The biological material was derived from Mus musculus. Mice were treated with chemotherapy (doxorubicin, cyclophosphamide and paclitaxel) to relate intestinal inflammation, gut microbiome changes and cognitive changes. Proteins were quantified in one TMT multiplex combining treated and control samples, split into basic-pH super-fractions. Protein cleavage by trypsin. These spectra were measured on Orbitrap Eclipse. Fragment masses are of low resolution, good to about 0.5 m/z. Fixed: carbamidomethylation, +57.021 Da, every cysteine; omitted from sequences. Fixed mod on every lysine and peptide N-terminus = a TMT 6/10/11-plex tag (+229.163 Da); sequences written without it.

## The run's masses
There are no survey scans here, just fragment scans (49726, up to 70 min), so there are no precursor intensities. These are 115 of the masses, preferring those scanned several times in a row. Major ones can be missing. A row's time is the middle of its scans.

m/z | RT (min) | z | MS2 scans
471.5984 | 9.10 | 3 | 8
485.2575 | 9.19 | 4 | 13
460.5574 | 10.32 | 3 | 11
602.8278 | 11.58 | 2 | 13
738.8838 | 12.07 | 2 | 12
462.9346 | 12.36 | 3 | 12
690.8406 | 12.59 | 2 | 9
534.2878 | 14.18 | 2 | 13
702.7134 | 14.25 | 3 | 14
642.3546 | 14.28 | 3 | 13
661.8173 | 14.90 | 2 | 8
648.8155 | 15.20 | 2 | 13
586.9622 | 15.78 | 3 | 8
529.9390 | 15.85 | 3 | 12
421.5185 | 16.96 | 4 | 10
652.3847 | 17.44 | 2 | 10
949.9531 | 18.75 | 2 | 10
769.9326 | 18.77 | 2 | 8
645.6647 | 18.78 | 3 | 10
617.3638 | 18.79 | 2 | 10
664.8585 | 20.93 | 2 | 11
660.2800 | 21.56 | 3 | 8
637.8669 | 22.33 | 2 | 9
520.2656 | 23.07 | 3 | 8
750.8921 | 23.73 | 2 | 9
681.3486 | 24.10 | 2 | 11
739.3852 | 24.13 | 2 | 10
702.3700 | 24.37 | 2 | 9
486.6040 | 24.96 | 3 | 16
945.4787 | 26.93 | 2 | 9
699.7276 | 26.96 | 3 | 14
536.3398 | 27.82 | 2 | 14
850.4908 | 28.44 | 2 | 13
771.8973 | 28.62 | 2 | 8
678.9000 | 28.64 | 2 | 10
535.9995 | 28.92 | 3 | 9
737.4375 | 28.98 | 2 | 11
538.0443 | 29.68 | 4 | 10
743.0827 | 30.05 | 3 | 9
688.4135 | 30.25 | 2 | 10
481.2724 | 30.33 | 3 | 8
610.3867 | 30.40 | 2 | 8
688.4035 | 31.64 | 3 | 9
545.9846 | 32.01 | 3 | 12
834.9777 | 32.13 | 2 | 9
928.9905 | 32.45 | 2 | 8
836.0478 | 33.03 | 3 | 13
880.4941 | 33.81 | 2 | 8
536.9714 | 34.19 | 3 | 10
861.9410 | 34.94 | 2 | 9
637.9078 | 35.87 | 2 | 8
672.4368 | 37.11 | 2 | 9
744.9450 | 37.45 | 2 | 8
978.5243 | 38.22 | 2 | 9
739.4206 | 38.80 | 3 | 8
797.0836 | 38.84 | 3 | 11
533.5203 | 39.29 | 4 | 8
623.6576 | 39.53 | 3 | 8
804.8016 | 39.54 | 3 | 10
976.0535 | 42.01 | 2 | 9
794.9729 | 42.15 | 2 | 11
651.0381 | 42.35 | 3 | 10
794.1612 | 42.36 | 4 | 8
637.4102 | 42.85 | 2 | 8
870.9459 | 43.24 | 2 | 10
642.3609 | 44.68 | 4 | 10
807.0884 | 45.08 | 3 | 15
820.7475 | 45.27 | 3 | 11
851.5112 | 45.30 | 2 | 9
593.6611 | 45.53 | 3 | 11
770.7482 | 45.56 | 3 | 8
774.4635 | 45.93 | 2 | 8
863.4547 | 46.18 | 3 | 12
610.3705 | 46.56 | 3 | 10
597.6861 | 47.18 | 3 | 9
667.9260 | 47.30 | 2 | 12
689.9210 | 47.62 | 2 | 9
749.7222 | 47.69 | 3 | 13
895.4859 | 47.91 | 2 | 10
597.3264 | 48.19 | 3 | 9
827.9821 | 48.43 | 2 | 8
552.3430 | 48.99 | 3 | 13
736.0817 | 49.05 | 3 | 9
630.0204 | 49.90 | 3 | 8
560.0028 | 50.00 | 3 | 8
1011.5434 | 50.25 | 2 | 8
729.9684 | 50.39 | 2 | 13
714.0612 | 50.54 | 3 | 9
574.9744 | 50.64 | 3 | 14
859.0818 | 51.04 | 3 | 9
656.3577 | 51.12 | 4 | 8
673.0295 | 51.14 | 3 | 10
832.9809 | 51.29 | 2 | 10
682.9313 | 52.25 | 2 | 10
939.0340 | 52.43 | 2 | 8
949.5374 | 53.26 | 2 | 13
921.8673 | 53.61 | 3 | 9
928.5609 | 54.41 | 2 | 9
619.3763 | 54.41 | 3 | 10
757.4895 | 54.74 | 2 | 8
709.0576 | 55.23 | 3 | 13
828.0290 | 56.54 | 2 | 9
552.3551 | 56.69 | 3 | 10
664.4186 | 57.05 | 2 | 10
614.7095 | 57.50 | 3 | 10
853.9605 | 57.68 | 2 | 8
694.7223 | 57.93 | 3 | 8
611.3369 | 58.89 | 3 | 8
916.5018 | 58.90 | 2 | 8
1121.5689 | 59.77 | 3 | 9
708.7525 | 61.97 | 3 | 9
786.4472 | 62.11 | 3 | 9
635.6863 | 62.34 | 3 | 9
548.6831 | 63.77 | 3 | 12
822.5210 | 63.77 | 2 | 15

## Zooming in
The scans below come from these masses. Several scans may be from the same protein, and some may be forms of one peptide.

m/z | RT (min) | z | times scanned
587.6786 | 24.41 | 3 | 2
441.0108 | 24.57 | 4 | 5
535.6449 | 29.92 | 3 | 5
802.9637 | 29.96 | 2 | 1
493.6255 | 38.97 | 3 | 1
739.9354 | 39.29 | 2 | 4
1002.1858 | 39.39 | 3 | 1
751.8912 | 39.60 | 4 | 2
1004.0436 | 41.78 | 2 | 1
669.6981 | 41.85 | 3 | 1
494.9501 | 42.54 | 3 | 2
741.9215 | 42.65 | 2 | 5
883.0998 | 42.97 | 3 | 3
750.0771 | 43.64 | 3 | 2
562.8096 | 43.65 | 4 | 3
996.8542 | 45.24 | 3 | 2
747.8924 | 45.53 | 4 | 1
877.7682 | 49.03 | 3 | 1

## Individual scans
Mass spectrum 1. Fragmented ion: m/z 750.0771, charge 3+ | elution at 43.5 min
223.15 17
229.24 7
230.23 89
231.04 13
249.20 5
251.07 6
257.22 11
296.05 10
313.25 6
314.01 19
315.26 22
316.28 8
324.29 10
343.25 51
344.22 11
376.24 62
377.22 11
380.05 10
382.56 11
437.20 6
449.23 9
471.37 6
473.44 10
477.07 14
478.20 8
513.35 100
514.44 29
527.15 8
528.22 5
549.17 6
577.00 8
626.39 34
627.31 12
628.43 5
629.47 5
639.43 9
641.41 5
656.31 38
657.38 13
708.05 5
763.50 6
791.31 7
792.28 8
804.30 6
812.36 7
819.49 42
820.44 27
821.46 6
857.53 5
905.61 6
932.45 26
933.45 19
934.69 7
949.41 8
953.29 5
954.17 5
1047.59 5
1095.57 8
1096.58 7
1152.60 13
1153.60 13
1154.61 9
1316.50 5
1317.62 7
Peptide call: LPSEYIYGFGEHIHK
Match confidence: very strong, 99%
From: Sucrase-isomaltase, intestinal (Sis, F8VQM5)
Fragment assignments:
mz,ion
257.22,y2^2+
315.26,a1
343.25,b1
376.24,y1
377.22,y1 M+1
513.35,y2
514.44,y2 M+1
577.00,b8^2+
626.39,y3
627.31,y3 M+1
641.41,b9-18^2+
656.31,b4
657.38,b4 M+1
763.50,y4
812.36,b12^2+
819.49,b5
820.44,b5 M+1
932.45,b6 or y6-17
949.41,y6
1095.57,b7
1152.60,b8
1153.60,y8
1154.61,y8 M+1

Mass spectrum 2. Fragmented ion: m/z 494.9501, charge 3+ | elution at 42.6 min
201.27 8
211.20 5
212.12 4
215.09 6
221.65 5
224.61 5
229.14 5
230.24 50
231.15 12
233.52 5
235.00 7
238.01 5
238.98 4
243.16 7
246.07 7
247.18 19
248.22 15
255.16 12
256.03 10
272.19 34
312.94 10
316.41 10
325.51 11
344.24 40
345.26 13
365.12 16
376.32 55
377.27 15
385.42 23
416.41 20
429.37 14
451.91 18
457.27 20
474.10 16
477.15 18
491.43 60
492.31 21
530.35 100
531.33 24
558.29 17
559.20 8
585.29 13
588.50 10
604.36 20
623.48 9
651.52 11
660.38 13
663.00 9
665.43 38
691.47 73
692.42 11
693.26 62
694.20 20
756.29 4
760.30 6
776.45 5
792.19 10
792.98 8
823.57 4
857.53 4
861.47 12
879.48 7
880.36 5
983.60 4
Peptide call: WNYVSLDK
Match confidence: very strong, 99%
From: Sucrase-isomaltase, intestinal (Sis, F8VQM5)
Fragment assignments:
mz,ion
376.32,y1
377.27,y1 M+1
416.41,b1
491.43,y2
492.31,y2 M+1
530.35,b2
531.33,b2 M+1
604.36,y3
665.43,a3
691.47,y4
692.42,y4 M+1
693.26,b3
694.20,b3 M+1
861.47,b5-18
879.48,b5
880.36,b5 M+1

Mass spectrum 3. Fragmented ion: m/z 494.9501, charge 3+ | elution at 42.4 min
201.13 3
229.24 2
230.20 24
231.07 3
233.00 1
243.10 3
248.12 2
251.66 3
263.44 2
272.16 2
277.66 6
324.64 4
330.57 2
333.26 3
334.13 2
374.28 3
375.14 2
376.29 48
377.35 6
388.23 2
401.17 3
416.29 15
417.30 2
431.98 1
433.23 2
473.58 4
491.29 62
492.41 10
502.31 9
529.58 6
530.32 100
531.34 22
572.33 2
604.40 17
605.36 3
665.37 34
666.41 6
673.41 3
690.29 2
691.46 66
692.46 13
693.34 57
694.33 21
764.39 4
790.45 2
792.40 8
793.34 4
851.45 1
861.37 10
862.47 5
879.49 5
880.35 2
Same precursor as scan 2 and at about the same time. The peaks in common include that scan's b1, b2, b3, b5, y1, y2, y3 and y4.
Peptide call: WNYVSLDK
Match confidence: very strong, 99%
From: Sucrase-isomaltase, intestinal (Sis, F8VQM5)
Fragment assignments:
mz,ion
376.29,y1
377.35,y1 M+1
416.29,b1
417.30,b1 M+1
491.29,y2
492.41,y2 M+1
502.31,a2
530.32,b2
531.34,b2 M+1
604.40,y3
605.36,y3 M+1
665.37,a3
673.41,y4-18
691.46,y4
692.46,y4 M+1
693.34,b3
694.33,b3 M+1
790.45,y5
792.40,b4
793.34,b4 M+1
861.37,b5-18
879.49,b5
880.35,b5 M+1

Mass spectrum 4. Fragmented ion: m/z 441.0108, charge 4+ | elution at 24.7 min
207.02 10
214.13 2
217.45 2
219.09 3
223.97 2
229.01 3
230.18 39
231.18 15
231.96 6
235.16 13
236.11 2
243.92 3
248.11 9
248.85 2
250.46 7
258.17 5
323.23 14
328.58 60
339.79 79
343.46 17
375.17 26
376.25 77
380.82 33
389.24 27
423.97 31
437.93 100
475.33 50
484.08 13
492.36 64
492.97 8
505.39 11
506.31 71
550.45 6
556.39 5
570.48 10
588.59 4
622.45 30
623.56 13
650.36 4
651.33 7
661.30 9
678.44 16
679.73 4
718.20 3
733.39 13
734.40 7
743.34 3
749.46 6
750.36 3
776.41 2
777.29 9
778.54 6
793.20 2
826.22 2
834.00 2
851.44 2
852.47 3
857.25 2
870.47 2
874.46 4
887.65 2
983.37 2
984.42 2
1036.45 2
Peptide call: RYEVPHQFVK
Match confidence: very strong, 99%
From: Sucrase-isomaltase, intestinal (Sis, F8VQM5)
Fragment assignments:
mz,ion
339.79,b3^2+
376.25,y1
380.82,b7^3+
389.24,b4^2+
437.93,b5^2+
475.33,y2
492.97,y6^2+
506.31,b6^2+
570.48,b7^2+
622.45,y3
623.56,y3 M+1
650.36,a3
661.30,b3-17
678.44,b3
733.39,y4-17
734.40,y4-17 M+1
777.29,b4
874.46,b5
887.65,y5

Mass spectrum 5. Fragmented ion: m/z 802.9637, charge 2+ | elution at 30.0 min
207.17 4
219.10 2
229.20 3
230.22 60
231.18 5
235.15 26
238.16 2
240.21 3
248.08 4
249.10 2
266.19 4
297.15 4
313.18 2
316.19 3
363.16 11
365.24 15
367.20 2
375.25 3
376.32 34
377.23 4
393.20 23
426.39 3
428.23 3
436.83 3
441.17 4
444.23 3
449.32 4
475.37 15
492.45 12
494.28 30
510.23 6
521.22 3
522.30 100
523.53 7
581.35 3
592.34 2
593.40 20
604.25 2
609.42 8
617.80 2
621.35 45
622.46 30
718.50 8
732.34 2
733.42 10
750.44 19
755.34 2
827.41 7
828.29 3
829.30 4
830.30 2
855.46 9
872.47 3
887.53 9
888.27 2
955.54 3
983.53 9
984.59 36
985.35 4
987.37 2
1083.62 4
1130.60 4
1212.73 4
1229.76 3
Compared with scan 4, the neutral mass is about 156.10 Da lighter. Shared peaks include scan 4's y1, y2, y3 and y5. Shifted by that mass, divided by the ion's charge: that scan's b3 to 522.30 (b2 here), b4 to 621.35 (b3 here), b5 to 718.50 (b4 here), b7^2+ to 492.45 (b6^2+ here).
Peptide call: YEVPHQFVK
Match confidence: very strong, 99%
From: Sucrase-isomaltase, intestinal (Sis, F8VQM5)
Fragment assignments:
mz,ion
365.24,a1
376.32,y1
377.23,y1 M+1
393.20,b1
444.23,y5^2+
475.37,y2
492.45,b6^2+
494.28,a2
522.30,b2
593.40,a3
621.35,b3
622.46,y3
718.50,b4
733.42,y4-17
750.44,y4
855.46,b5
887.53,y5
955.54,a6
983.53,b6
984.59,y6
1083.62,y7
1130.60,b7
1229.76,b8

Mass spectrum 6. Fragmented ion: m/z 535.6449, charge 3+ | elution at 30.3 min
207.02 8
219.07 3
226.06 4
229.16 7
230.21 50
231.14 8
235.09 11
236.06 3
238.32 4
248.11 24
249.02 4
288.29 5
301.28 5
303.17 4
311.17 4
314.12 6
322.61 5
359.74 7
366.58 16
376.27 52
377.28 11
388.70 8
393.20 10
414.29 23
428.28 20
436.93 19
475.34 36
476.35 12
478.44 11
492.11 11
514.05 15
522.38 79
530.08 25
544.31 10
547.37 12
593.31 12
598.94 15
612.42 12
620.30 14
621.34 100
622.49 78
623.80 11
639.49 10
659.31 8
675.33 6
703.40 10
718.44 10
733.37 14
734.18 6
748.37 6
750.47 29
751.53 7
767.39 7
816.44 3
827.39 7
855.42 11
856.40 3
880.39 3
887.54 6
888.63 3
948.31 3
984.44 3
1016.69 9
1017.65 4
Same neutral mass as scan 5, in a different charge state and at about the same time. The peaks in common include that scan's b3, b4, b5, y1, y2, y4, y5 and y6.
Peptide call: YEVPHQFVK
Match confidence: very strong, 99%
From: Sucrase-isomaltase, intestinal (Sis, F8VQM5)
Fragment assignments:
mz,ion
238.32,y2^2+
359.74,b4^2+
376.27,y1
377.28,y1 M+1
393.20,b1
428.28,b5^2+
475.34,y2
476.35,y2 M+1
522.38,b2
593.31,a3
621.34,b3
718.44,b4
750.47,y4
751.53,y4 M+1
855.42,b5
856.40,b5 M+1
887.54,y5
888.63,y5 M+1
984.44,y6

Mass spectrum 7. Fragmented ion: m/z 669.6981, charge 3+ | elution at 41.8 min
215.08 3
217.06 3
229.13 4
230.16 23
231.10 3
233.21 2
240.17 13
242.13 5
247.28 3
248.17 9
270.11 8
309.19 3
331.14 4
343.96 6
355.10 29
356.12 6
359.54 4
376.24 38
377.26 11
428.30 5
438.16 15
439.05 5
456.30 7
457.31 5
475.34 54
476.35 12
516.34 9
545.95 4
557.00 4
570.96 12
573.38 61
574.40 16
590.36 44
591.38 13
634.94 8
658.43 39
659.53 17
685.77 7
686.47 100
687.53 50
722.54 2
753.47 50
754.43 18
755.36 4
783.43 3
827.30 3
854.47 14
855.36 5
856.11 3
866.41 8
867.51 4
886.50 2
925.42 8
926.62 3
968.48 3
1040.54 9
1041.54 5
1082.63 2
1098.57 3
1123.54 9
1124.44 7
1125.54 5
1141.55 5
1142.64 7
Peptide call: DGNGIPAADTLYDVK
Match confidence: very strong, 99%
From: Sucrase-isomaltase, intestinal (Sis, F8VQM5)
Fragment assignments:
mz,ion
376.24,y1
377.26,y1 M+1
475.34,y2
476.35,y2 M+1
516.34,b3
573.38,b4
574.40,b4 M+1
590.36,y3
591.38,y3 M+1
658.43,a5
686.47,b5
687.53,b5 M+1
753.47,y4
754.43,y4 M+1
783.43,b6
854.47,b7
855.36,b7 M+1
866.41,y5
867.51,y5 M+1
925.42,b8
1040.54,b9
1041.54,b9 M+1
1082.63,y7
1123.54,b10-18
1124.44,b10-18 M+1
1141.55,b10

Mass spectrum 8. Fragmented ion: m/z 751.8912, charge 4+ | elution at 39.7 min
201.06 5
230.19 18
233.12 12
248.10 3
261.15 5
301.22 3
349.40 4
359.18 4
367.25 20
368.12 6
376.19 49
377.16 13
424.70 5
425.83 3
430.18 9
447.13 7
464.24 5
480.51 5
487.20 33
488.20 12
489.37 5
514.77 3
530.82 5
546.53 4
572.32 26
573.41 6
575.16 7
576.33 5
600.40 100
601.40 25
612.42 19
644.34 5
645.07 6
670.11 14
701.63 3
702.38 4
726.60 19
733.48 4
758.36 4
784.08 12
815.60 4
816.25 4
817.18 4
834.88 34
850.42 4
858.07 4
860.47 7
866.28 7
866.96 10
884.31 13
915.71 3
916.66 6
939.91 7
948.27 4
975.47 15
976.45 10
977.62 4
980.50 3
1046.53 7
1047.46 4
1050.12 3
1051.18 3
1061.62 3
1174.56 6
Peptide call: EAGIPYDAQVTDIDYM[Oxidation]EDKK
Match confidence: very strong, 99%
From: Sucrase-isomaltase, intestinal (Sis, F8VQM5)
Fragment assignments:
mz,ion
367.25,y2^2+
376.19,y1
377.16,y1 M+1
424.70,y3^2+
430.18,b2
487.20,b3
488.20,b3 M+1
600.40,b4
601.40,b4 M+1
644.34,y6^2+
733.48,y2
758.36,y8^2+
850.42,b14-18^2+
860.47,b6
975.47,b7
976.45,b7 M+1
1046.53,b8
1047.46,b8 M+1
1174.56,b9

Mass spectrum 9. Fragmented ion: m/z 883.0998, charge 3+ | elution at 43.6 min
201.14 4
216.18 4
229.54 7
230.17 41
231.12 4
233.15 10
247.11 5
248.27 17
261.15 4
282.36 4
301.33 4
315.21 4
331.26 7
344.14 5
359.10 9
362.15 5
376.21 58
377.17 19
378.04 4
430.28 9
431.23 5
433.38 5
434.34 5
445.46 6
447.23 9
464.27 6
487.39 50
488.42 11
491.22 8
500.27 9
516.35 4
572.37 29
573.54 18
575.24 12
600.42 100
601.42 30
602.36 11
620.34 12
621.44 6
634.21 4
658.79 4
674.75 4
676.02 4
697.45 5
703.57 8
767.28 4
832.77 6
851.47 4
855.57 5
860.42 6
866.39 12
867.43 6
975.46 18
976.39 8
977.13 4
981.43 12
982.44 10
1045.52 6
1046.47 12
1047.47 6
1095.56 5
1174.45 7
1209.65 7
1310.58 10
Against scan 8, the neutral mass is about 357.26 Da lighter. The peaks in common include scan 8's b2, b3, b4, b6, b7, b8, b9 and y1.
Peptide call: EAGIPYDAQVTDIDYM[Oxidation]EDK
Match confidence: very strong, 99%
From: Sucrase-isomaltase, intestinal (Sis, F8VQM5)
Fragment assignments:
mz,ion
331.26,a1
359.10,b1
376.21,y1
377.17,y1 M+1
430.28,b2
487.39,b3
488.42,b3 M+1
491.22,y2
572.37,a4
600.42,b4
601.42,b4 M+1
620.34,y3
621.44,y3 M+1
697.45,b5
767.28,y4
860.42,b6
975.46,b7
976.39,b7 M+1
1045.52,y6
1046.47,b8
1047.47,b8 M+1
1174.45,b9

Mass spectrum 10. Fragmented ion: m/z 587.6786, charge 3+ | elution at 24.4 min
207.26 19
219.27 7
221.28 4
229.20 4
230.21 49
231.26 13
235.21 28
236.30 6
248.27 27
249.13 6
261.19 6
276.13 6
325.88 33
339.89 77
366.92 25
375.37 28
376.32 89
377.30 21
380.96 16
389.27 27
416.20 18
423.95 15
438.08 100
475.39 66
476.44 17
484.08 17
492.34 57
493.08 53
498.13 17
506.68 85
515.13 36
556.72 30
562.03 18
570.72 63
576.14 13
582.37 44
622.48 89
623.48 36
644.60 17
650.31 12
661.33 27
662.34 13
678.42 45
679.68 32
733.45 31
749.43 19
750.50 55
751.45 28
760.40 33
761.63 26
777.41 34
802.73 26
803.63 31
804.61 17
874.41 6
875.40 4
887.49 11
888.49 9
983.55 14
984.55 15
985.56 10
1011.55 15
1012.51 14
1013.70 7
Same neutral mass as scan 4, in a different charge state and at about the same time. The peaks in common include that scan's b5^2+, b6^2+, b7^2+, y1, y2, y3, y5 and y6^2+.
Peptide call: RYEVPHQFVK
Match confidence: very strong, 99%
From: Sucrase-isomaltase, intestinal (Sis, F8VQM5)
Fragment assignments:
mz,ion
339.89,b3^2+
376.32,y1
377.30,y1 M+1
389.27,b4^2+
438.08,b5^2+
475.39,y2
476.44,y2 M+1
493.08,y6^2+
506.68,b6^2+
570.72,b7^2+
622.48,y3
623.48,y3 M+1
661.33,b3-17
662.34,b3-17 M+1
678.42,b3
750.50,y4
751.45,y4 M+1
777.41,b4
874.41,b5
887.49,y5
984.55,y6
985.56,y6 M+1
1011.55,b6

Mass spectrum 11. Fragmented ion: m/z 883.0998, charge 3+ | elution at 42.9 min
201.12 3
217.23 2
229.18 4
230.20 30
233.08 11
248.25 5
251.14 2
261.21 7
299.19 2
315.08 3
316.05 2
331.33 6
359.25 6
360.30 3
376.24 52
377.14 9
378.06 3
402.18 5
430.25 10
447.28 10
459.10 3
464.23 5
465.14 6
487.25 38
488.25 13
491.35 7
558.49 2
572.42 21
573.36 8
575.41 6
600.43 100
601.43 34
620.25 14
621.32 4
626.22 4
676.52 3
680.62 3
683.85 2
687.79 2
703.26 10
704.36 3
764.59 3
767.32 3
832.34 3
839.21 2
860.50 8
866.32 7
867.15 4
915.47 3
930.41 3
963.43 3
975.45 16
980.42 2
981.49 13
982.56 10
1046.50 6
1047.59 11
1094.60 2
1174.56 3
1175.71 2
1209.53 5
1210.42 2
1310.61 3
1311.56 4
The same precursor as scan 9. Recurring here: scan 9's b6, b7, b8, b9, y1, y2, y3 and y4.
Peptide call: EAGIPYDAQVTDIDYM[Oxidation]EDK
Match confidence: very strong, 99%
From: Sucrase-isomaltase, intestinal (Sis, F8VQM5)
Fragment assignments:
mz,ion
376.24,y1
377.14,y1 M+1
402.18,a2
430.25,b2
487.25,b3
488.25,b3 M+1
491.35,y2
572.42,a4
600.43,b4
601.43,b4 M+1
620.25,y3
621.32,y3 M+1
767.32,y4
860.50,b6
930.41,y5
975.45,b7
1046.50,b8
1174.56,b9
1175.71,b9 M+1

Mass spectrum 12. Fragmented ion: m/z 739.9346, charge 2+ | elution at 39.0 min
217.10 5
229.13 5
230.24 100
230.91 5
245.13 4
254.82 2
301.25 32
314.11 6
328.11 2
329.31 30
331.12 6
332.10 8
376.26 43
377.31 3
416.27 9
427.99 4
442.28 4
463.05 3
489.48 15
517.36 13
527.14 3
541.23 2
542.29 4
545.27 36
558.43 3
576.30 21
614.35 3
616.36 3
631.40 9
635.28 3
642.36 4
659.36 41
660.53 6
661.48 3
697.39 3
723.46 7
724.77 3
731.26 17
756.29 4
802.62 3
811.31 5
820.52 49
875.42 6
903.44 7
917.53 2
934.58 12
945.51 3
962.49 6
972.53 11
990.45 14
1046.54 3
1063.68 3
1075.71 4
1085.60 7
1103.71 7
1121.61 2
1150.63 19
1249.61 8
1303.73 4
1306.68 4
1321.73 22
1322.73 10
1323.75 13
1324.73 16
Peptide call: VSENPFSIK
Match confidence: very strong, 99%
From: Sucrase-isomaltase, intestinal (Sis, F8VQM5)
Fragment assignments:
mz,ion
301.25,a1
329.31,b1
376.26,y1
377.31,y1 M+1
416.27,b2
489.48,y2
517.36,a3
545.27,b3
558.43,y3-18
576.30,y3
631.40,a4
642.36,b4-17
659.36,b4
660.53,b4 M+1
723.46,y4
731.26,precursor-18^2+
756.29,b5
802.62,y5-18
820.52,y5
903.44,b6
917.53,y6-17
934.58,y6
962.49,a7
972.53,b7-18
990.45,b7
1046.54,y7-17
1063.68,y7
1085.60,b8-18
1103.71,b8
1150.63,y8

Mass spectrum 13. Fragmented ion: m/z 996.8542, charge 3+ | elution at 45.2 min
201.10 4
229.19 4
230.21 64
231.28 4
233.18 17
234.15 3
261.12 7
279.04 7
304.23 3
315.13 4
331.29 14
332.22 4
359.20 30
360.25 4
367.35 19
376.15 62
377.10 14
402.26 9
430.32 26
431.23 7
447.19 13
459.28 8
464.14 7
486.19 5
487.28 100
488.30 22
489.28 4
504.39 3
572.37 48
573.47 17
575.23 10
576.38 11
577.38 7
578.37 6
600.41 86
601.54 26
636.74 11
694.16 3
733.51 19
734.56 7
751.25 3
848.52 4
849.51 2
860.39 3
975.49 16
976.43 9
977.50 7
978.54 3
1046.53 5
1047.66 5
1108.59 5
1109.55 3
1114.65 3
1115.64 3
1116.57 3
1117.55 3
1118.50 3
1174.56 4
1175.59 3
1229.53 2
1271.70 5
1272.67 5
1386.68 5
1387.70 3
Compared with scan 8, the neutral mass is about 15.99 Da lighter. Recurring here: scan 8's b4, b6, b7, b8, b9, y1, y2 and y2^2+.
Peptide call: EAGIPYDAQVTDIDYMEDKK
Match confidence: very strong, 99%
From: Sucrase-isomaltase, intestinal (Sis, F8VQM5)
Fragment assignments:
mz,ion
331.29,a1
359.20,b1
360.25,b1 M+1
367.35,y2^2+
376.15,y1
377.10,y1 M+1
402.26,a2
430.32,b2
431.23,b2 M+1
459.28,a3
487.28,b3
488.30,b3 M+1
572.37,a4 or y10^3+
600.41,b4
601.54,b4 M+1
733.51,y2
734.56,y2 M+1
848.52,y3
860.39,b6
975.49,b7
976.43,b7 M+1
1046.53,b8
1108.59,y5
1109.55,y5 M+1
1174.56,b9
1175.59,b9 M+1
1271.70,y6
1386.68,y7
1387.70,y7 M+1

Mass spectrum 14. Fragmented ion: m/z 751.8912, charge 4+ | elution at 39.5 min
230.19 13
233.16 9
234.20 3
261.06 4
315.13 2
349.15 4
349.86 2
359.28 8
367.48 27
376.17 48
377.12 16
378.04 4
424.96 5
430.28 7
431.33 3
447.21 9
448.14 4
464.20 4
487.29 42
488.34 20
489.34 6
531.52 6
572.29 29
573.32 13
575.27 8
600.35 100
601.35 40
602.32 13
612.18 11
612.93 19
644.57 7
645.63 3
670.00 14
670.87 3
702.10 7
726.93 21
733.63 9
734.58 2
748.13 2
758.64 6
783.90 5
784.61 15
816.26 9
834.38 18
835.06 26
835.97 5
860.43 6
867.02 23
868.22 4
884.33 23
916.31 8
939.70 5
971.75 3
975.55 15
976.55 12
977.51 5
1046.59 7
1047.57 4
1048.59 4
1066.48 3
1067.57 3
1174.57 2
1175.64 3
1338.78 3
Same precursor as scan 8 and at about the same time. The peaks in common include that scan's b7, b8, b9, y1, y2, y2^2+, y3^2+ and y6^2+.
Peptide call: EAGIPYDAQVTDIDYM[Oxidation]EDKK
Match confidence: very strong, 99%
From: Sucrase-isomaltase, intestinal (Sis, F8VQM5)
Fragment assignments:
mz,ion
367.48,y2^2+
376.17,y1
377.12,y1 M+1
424.96,y3^2+
430.28,b2
487.29,b3
600.35,b4
601.35,b4 M+1
644.57,y6^2+
733.63,y2
734.58,y2 M+1
816.26,y9^2+
860.43,b6
916.31,y11^2+
975.55,b7
1046.59,b8
1047.57,b8 M+1
1174.57,b9

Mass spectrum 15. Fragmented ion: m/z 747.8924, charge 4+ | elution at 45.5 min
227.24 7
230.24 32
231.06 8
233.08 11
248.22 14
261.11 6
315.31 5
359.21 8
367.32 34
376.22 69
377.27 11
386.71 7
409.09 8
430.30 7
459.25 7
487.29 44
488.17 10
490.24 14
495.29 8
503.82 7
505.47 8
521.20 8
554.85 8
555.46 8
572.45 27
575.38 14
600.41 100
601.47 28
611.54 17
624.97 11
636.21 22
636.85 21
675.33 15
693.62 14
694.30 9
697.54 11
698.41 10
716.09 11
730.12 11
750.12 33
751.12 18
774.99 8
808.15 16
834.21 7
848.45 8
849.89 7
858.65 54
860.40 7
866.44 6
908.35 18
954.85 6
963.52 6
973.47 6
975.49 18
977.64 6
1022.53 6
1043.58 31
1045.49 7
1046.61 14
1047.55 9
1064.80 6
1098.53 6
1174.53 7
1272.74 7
The same neutral mass as scan 13, in a different charge state and at about the same time. The peaks in common include scan 13's b3, b4, b6, b7, b8, b9, y1 and y2^2+.
Peptide call: EAGIPYDAQVTDIDYMEDKK
Match confidence: very strong, 99%
From: Sucrase-isomaltase, intestinal (Sis, F8VQM5)
Fragment assignments:
mz,ion
359.21,b1
367.32,y2^2+
376.22,y1
377.27,y1 M+1
430.30,b2
459.25,a3
487.29,b3
488.17,b3 M+1
554.85,y5^2+
600.41,b4
601.47,b4 M+1
697.54,b5
808.15,y9^2+
858.65,y10^2+
860.40,b6
908.35,y11^2+
975.49,b7
977.64,y4
1046.61,b8
1047.55,b8 M+1
1174.53,b9

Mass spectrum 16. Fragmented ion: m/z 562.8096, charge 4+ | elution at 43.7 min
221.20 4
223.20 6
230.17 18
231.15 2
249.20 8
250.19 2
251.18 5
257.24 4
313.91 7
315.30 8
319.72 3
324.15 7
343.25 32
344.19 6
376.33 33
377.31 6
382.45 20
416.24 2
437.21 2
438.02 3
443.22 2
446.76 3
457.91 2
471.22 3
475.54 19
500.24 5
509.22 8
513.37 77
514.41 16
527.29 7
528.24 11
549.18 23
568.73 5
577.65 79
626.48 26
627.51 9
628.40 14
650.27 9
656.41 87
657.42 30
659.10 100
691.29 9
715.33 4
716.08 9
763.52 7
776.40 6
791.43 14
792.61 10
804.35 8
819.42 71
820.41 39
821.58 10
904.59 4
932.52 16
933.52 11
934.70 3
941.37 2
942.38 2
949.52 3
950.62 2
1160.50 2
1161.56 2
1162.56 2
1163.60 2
The same neutral mass as scan 1, at another charge and at about the same time. Recurring here: that scan's b4, b5, y1, y2, y2^2+, y3, y4 and y6.
Peptide call: LPSEYIYGFGEHIHK
Match confidence: very strong, 99%
From: Sucrase-isomaltase, intestinal (Sis, F8VQM5)
Fragment assignments:
mz,ion
257.24,y2^2+
313.91,y3^2+
315.30,a1
343.25,b1
376.33,y1
377.31,y1 M+1
382.45,y4^2+
446.76,y5^2+
475.54,y6^2+
513.37,y2
514.41,y2 M+1
527.29,b3
549.18,y7^2+
577.65,y8^2+
626.48,y3
627.51,y3 M+1
628.40,a4
656.41,b4
657.42,b4 M+1
659.10,y9^2+
715.33,y10^2+
763.52,y4
791.43,a5
819.42,b5
820.41,b5 M+1
904.59,a6
932.52,b6
933.52,b6 M+1
949.52,y6
950.62,y6 M+1

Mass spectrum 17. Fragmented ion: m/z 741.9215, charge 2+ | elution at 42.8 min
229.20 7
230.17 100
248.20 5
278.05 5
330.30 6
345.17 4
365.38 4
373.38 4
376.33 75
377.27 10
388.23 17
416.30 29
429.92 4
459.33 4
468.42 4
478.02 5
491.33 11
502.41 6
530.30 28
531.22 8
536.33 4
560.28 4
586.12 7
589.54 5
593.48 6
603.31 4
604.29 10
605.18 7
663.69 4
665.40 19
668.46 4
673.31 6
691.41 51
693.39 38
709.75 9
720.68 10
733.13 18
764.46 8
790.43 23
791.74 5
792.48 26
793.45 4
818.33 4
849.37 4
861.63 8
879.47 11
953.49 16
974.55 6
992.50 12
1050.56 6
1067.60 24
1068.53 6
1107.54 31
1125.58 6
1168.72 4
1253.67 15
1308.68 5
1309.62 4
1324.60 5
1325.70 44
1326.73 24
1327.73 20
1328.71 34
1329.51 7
Same neutral mass as scan 2, in a different charge state and at about the same time. Recurring here: that scan's b1, b2, b3, b5, y1, y2, y3 and y4.
Peptide call: WNYVSLDK
Match confidence: very strong, 99%
From: Sucrase-isomaltase, intestinal (Sis, F8VQM5)
Fragment assignments:
mz,ion
376.33,y1
377.27,y1 M+1
388.23,a1
416.30,b1
491.33,y2
502.41,a2
530.30,b2
531.22,b2 M+1
604.29,y3
665.40,a3
691.41,y4
693.39,b3
733.13,precursor-18^2+
764.46,a4
790.43,y5
792.48,b4
793.45,b4 M+1
879.47,b5
953.49,y6
974.55,b6-18
992.50,b6
1050.56,y7-17
1067.60,y7
1068.53,y7 M+1
1107.54,b7

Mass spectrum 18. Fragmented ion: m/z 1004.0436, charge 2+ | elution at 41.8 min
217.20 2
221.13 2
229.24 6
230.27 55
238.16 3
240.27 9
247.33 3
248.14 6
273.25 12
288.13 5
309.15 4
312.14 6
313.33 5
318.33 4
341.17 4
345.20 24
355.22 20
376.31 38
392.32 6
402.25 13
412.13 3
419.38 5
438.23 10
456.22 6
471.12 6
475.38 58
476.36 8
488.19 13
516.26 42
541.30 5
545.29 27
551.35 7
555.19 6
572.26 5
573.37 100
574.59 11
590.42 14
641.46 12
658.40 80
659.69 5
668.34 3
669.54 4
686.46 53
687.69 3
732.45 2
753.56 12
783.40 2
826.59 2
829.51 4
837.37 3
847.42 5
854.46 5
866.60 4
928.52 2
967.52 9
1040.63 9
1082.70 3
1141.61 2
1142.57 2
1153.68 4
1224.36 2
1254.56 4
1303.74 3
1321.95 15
Same neutral mass as scan 7, at another charge and at about the same time. Shared peaks include scan 7's b9, b10, y1, y2, y3, y4, y5 and y7.
Peptide call: DGNGIPAADTLYDVK
Match confidence: very strong, 99%
From: Sucrase-isomaltase, intestinal (Sis, F8VQM5)
Fragment assignments:
mz,ion
345.20,b1
376.31,y1
402.25,b2
475.38,y2
476.36,y2 M+1
488.19,a3
516.26,b3
545.29,a4
573.37,b4
590.42,y3
658.40,a5
668.34,b5-18
686.46,b5
753.56,y4
783.40,b6
826.59,a7
854.46,b7
866.60,y5
967.52,y6
1040.63,b9
1082.70,y7
1141.61,b10
1142.57,b10 M+1
1153.68,y8
1254.56,b11
1303.74,y10-18
1321.95,y10

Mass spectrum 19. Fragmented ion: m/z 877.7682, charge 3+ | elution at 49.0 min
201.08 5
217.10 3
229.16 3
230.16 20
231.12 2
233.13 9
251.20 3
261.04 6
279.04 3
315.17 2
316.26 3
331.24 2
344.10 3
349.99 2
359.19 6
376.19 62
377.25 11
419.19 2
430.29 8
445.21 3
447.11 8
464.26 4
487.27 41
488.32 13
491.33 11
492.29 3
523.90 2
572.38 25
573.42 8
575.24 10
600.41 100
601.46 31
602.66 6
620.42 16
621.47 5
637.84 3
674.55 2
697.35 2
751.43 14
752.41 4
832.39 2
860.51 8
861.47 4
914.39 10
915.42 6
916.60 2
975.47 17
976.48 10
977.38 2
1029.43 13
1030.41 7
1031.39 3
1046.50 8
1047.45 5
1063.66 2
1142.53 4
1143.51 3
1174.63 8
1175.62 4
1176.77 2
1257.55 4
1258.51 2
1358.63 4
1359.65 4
Against scan 9, this peptide measures about 15.99 Da lighter. Recurring here: scan 9's b4, b5, b6, b7, b8, b9, y2 and y3. Moved by the same mass: scan 9's y4 to 751.43, y6 to 1029.43.
Peptide call: EAGIPYDAQVTDIDYMEDK
Match confidence: very strong, 99%
From: Sucrase-isomaltase, intestinal (Sis, F8VQM5)
Fragment assignments:
mz,ion
331.24,a1
376.19,y1 or y4^2+
430.29,b2
487.27,b3
488.32,b3 M+1
491.33,y2
492.29,y2 M+1
600.41,b4
601.46,b4 M+1
620.42,y3
621.47,y3 M+1
697.35,b5
751.43,y4
752.41,y4 M+1
860.51,b6
861.47,b6 M+1
914.39,y5
915.42,y5 M+1
975.47,b7
976.48,b7 M+1
1029.43,y6
1030.41,y6 M+1
1046.50,b8
1047.45,b8 M+1
1142.53,y7
1143.51,y7 M+1
1174.63,b9
1175.62,b9 M+1
1257.55,y8
1258.51,y8 M+1
1358.63,y9
1359.65,y9 M+1

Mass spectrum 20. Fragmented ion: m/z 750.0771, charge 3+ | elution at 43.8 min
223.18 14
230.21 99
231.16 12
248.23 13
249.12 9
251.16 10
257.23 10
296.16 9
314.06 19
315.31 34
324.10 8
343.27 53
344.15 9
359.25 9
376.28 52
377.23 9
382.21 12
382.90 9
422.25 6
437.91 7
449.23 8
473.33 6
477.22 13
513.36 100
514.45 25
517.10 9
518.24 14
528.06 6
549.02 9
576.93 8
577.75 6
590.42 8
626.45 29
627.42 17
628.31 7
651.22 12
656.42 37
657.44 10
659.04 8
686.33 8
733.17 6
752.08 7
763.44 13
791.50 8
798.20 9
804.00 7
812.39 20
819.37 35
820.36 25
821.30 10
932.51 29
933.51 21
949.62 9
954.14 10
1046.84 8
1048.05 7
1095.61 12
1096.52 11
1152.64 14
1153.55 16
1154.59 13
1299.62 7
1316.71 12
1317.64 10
The same precursor as scan 1 and at about the same time. Shared peaks include that scan's b12^2+, y1, y2, y2^2+, y3, y4, y6 and y8.
Peptide call: LPSEYIYGFGEHIHK
Match confidence: very strong, 99%
From: Sucrase-isomaltase, intestinal (Sis, F8VQM5)
Fragment assignments:
mz,ion
257.23,y2^2+
315.31,a1
343.27,b1
359.25,y1-17
376.28,y1
377.23,y1 M+1
382.21,y4^2+
422.25,b2-18
513.36,y2
514.45,y2 M+1
549.02,y7^2+
576.93,b8^2+
626.45,y3
656.42,b4
657.44,b4 M+1
659.04,y9^2+
763.44,y4
791.50,a5
812.39,b12^2+
819.37,b5
932.51,b6
933.51,b6 M+1
949.62,y6
1095.61,b7
1096.52,b7 M+1
1152.64,b8
1153.55,y8
1154.59,y8 M+1
1299.62,b9
1316.71,y9
1317.64,y9 M+1

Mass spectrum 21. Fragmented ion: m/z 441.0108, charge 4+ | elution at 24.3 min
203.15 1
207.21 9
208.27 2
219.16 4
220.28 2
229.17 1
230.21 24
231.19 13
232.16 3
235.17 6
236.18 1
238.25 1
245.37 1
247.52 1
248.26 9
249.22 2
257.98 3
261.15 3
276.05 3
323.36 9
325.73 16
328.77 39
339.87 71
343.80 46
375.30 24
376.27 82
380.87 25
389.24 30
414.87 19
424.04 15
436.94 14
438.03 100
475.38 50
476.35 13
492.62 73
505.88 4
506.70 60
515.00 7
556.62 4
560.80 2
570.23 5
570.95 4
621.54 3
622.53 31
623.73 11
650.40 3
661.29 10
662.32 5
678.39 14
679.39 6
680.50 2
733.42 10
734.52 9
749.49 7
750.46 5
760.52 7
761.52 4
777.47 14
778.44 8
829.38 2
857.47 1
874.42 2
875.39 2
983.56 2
The same precursor as scan 4 and at about the same time. Recurring here: that scan's b4^2+, b5, b5^2+, b6^2+, y1, y2, y3 and y6^2+.
Peptide call: RYEVPHQFVK
Match confidence: very strong, 99%
From: Sucrase-isomaltase, intestinal (Sis, F8VQM5)
Fragment assignments:
mz,ion
339.87,b3^2+
376.27,y1
389.24,b4^2+
438.03,b5^2+
475.38,y2
476.35,y2 M+1
492.62,y6^2+
506.70,b6^2+
622.53,y3
623.73,y3 M+1
650.40,a3
661.29,b3-17
662.32,b3-17 M+1
678.39,b3
733.42,y4-17
749.49,a4
760.52,b4-17
761.52,b4-17 M+1
777.47,b4
778.44,b4 M+1
874.42,b5

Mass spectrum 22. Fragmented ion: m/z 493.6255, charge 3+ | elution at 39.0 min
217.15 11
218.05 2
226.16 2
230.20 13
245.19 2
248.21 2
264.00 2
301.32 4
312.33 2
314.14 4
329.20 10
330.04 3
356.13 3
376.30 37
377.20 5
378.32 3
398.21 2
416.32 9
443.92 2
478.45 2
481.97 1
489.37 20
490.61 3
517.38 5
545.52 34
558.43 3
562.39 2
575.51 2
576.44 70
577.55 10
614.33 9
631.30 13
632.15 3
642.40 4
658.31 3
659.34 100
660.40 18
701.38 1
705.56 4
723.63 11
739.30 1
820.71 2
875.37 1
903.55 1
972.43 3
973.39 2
Same neutral mass as scan 12, in a different charge state and at about the same time. Recurring here: scan 12's b2, b3, b4, b6, y1, y2, y3 and y4.
Peptide call: VSENPFSIK
Match confidence: very strong, 99%
From: Sucrase-isomaltase, intestinal (Sis, F8VQM5)
Fragment assignments:
mz,ion
301.32,a1
329.20,b1
376.30,y1
377.20,y1 M+1
416.32,b2
489.37,y2
517.38,a3
545.52,b3
558.43,y3-18
576.44,y3
577.55,y3 M+1
642.40,b4-17
659.34,b4
660.40,b4 M+1
705.56,y4-18
723.63,y4
903.55,b6

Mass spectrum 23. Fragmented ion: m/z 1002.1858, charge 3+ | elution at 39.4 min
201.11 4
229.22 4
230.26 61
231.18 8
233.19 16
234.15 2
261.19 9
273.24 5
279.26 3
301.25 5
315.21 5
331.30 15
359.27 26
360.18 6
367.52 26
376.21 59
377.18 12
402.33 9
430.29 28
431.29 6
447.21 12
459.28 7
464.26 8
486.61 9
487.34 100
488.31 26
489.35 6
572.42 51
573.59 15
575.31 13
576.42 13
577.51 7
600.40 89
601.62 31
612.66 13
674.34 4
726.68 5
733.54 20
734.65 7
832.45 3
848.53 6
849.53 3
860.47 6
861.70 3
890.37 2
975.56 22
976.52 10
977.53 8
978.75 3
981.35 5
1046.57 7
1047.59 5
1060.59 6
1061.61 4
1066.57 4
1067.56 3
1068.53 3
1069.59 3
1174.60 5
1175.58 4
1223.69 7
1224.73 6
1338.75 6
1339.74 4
The same neutral mass as scan 8, in a different charge state and at about the same time. Recurring here: scan 8's b4, b6, b7, b8, b9, y1, y2 and y2^2+.
Peptide call: EAGIPYDAQVTDIDYM[Oxidation]EDKK
Match confidence: very strong, 99%
From: Sucrase-isomaltase, intestinal (Sis, F8VQM5)
Fragment assignments:
mz,ion
331.30,a1
359.27,b1
360.18,b1 M+1
367.52,y2^2+
376.21,y1
377.18,y1 M+1
402.33,a2
430.29,b2
431.29,b2 M+1
459.28,a3
487.34,b3
488.31,b3 M+1
600.40,b4
733.54,y2
734.65,y2 M+1
848.53,y3
849.53,y3 M+1
860.47,b6
975.56,b7
976.52,b7 M+1
1046.57,b8
1047.59,b8 M+1
1174.60,b9
1175.58,b9 M+1

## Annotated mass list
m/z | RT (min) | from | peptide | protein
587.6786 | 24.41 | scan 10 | RYEVPHQFVK | Sis
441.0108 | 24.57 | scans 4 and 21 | RYEVPHQFVK | Sis
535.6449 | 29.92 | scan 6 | YEVPHQFVK | Sis
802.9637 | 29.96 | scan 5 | YEVPHQFVK | Sis
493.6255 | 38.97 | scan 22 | VSENPFSIK | Sis
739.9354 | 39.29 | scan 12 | VSENPFSIK | Sis
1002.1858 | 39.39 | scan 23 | EAGIPYDAQVTDIDYM[Oxidation]EDKK | Sis
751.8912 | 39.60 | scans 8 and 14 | EAGIPYDAQVTDIDYM[Oxidation]EDKK | Sis
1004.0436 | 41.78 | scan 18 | DGNGIPAADTLYDVK | Sis
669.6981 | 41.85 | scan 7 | DGNGIPAADTLYDVK | Sis
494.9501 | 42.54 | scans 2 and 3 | WNYVSLDK | Sis
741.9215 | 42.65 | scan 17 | WNYVSLDK | Sis
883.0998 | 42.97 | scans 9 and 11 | EAGIPYDAQVTDIDYM[Oxidation]EDK | Sis
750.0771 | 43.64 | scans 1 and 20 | LPSEYIYGFGEHIHK | Sis
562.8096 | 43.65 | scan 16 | LPSEYIYGFGEHIHK | Sis
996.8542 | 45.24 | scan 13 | EAGIPYDAQVTDIDYMEDKK | Sis
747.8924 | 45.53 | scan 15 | EAGIPYDAQVTDIDYMEDKK | Sis
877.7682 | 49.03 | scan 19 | EAGIPYDAQVTDIDYMEDK | Sis

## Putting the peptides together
- Scans 1, 2, 3, 4, 5, 6, 7, 8, 9, 10, 11, 12, 13, 14, 15, 16, 17, 18, 19, 20, 21, 22 and 23: 8 peptides of Sucrase-isomaltase, intestinal (Sis, F8VQM5). These scans cover residues 159-192, 223-237, 350-357 and 367-386 of its 1818 residues.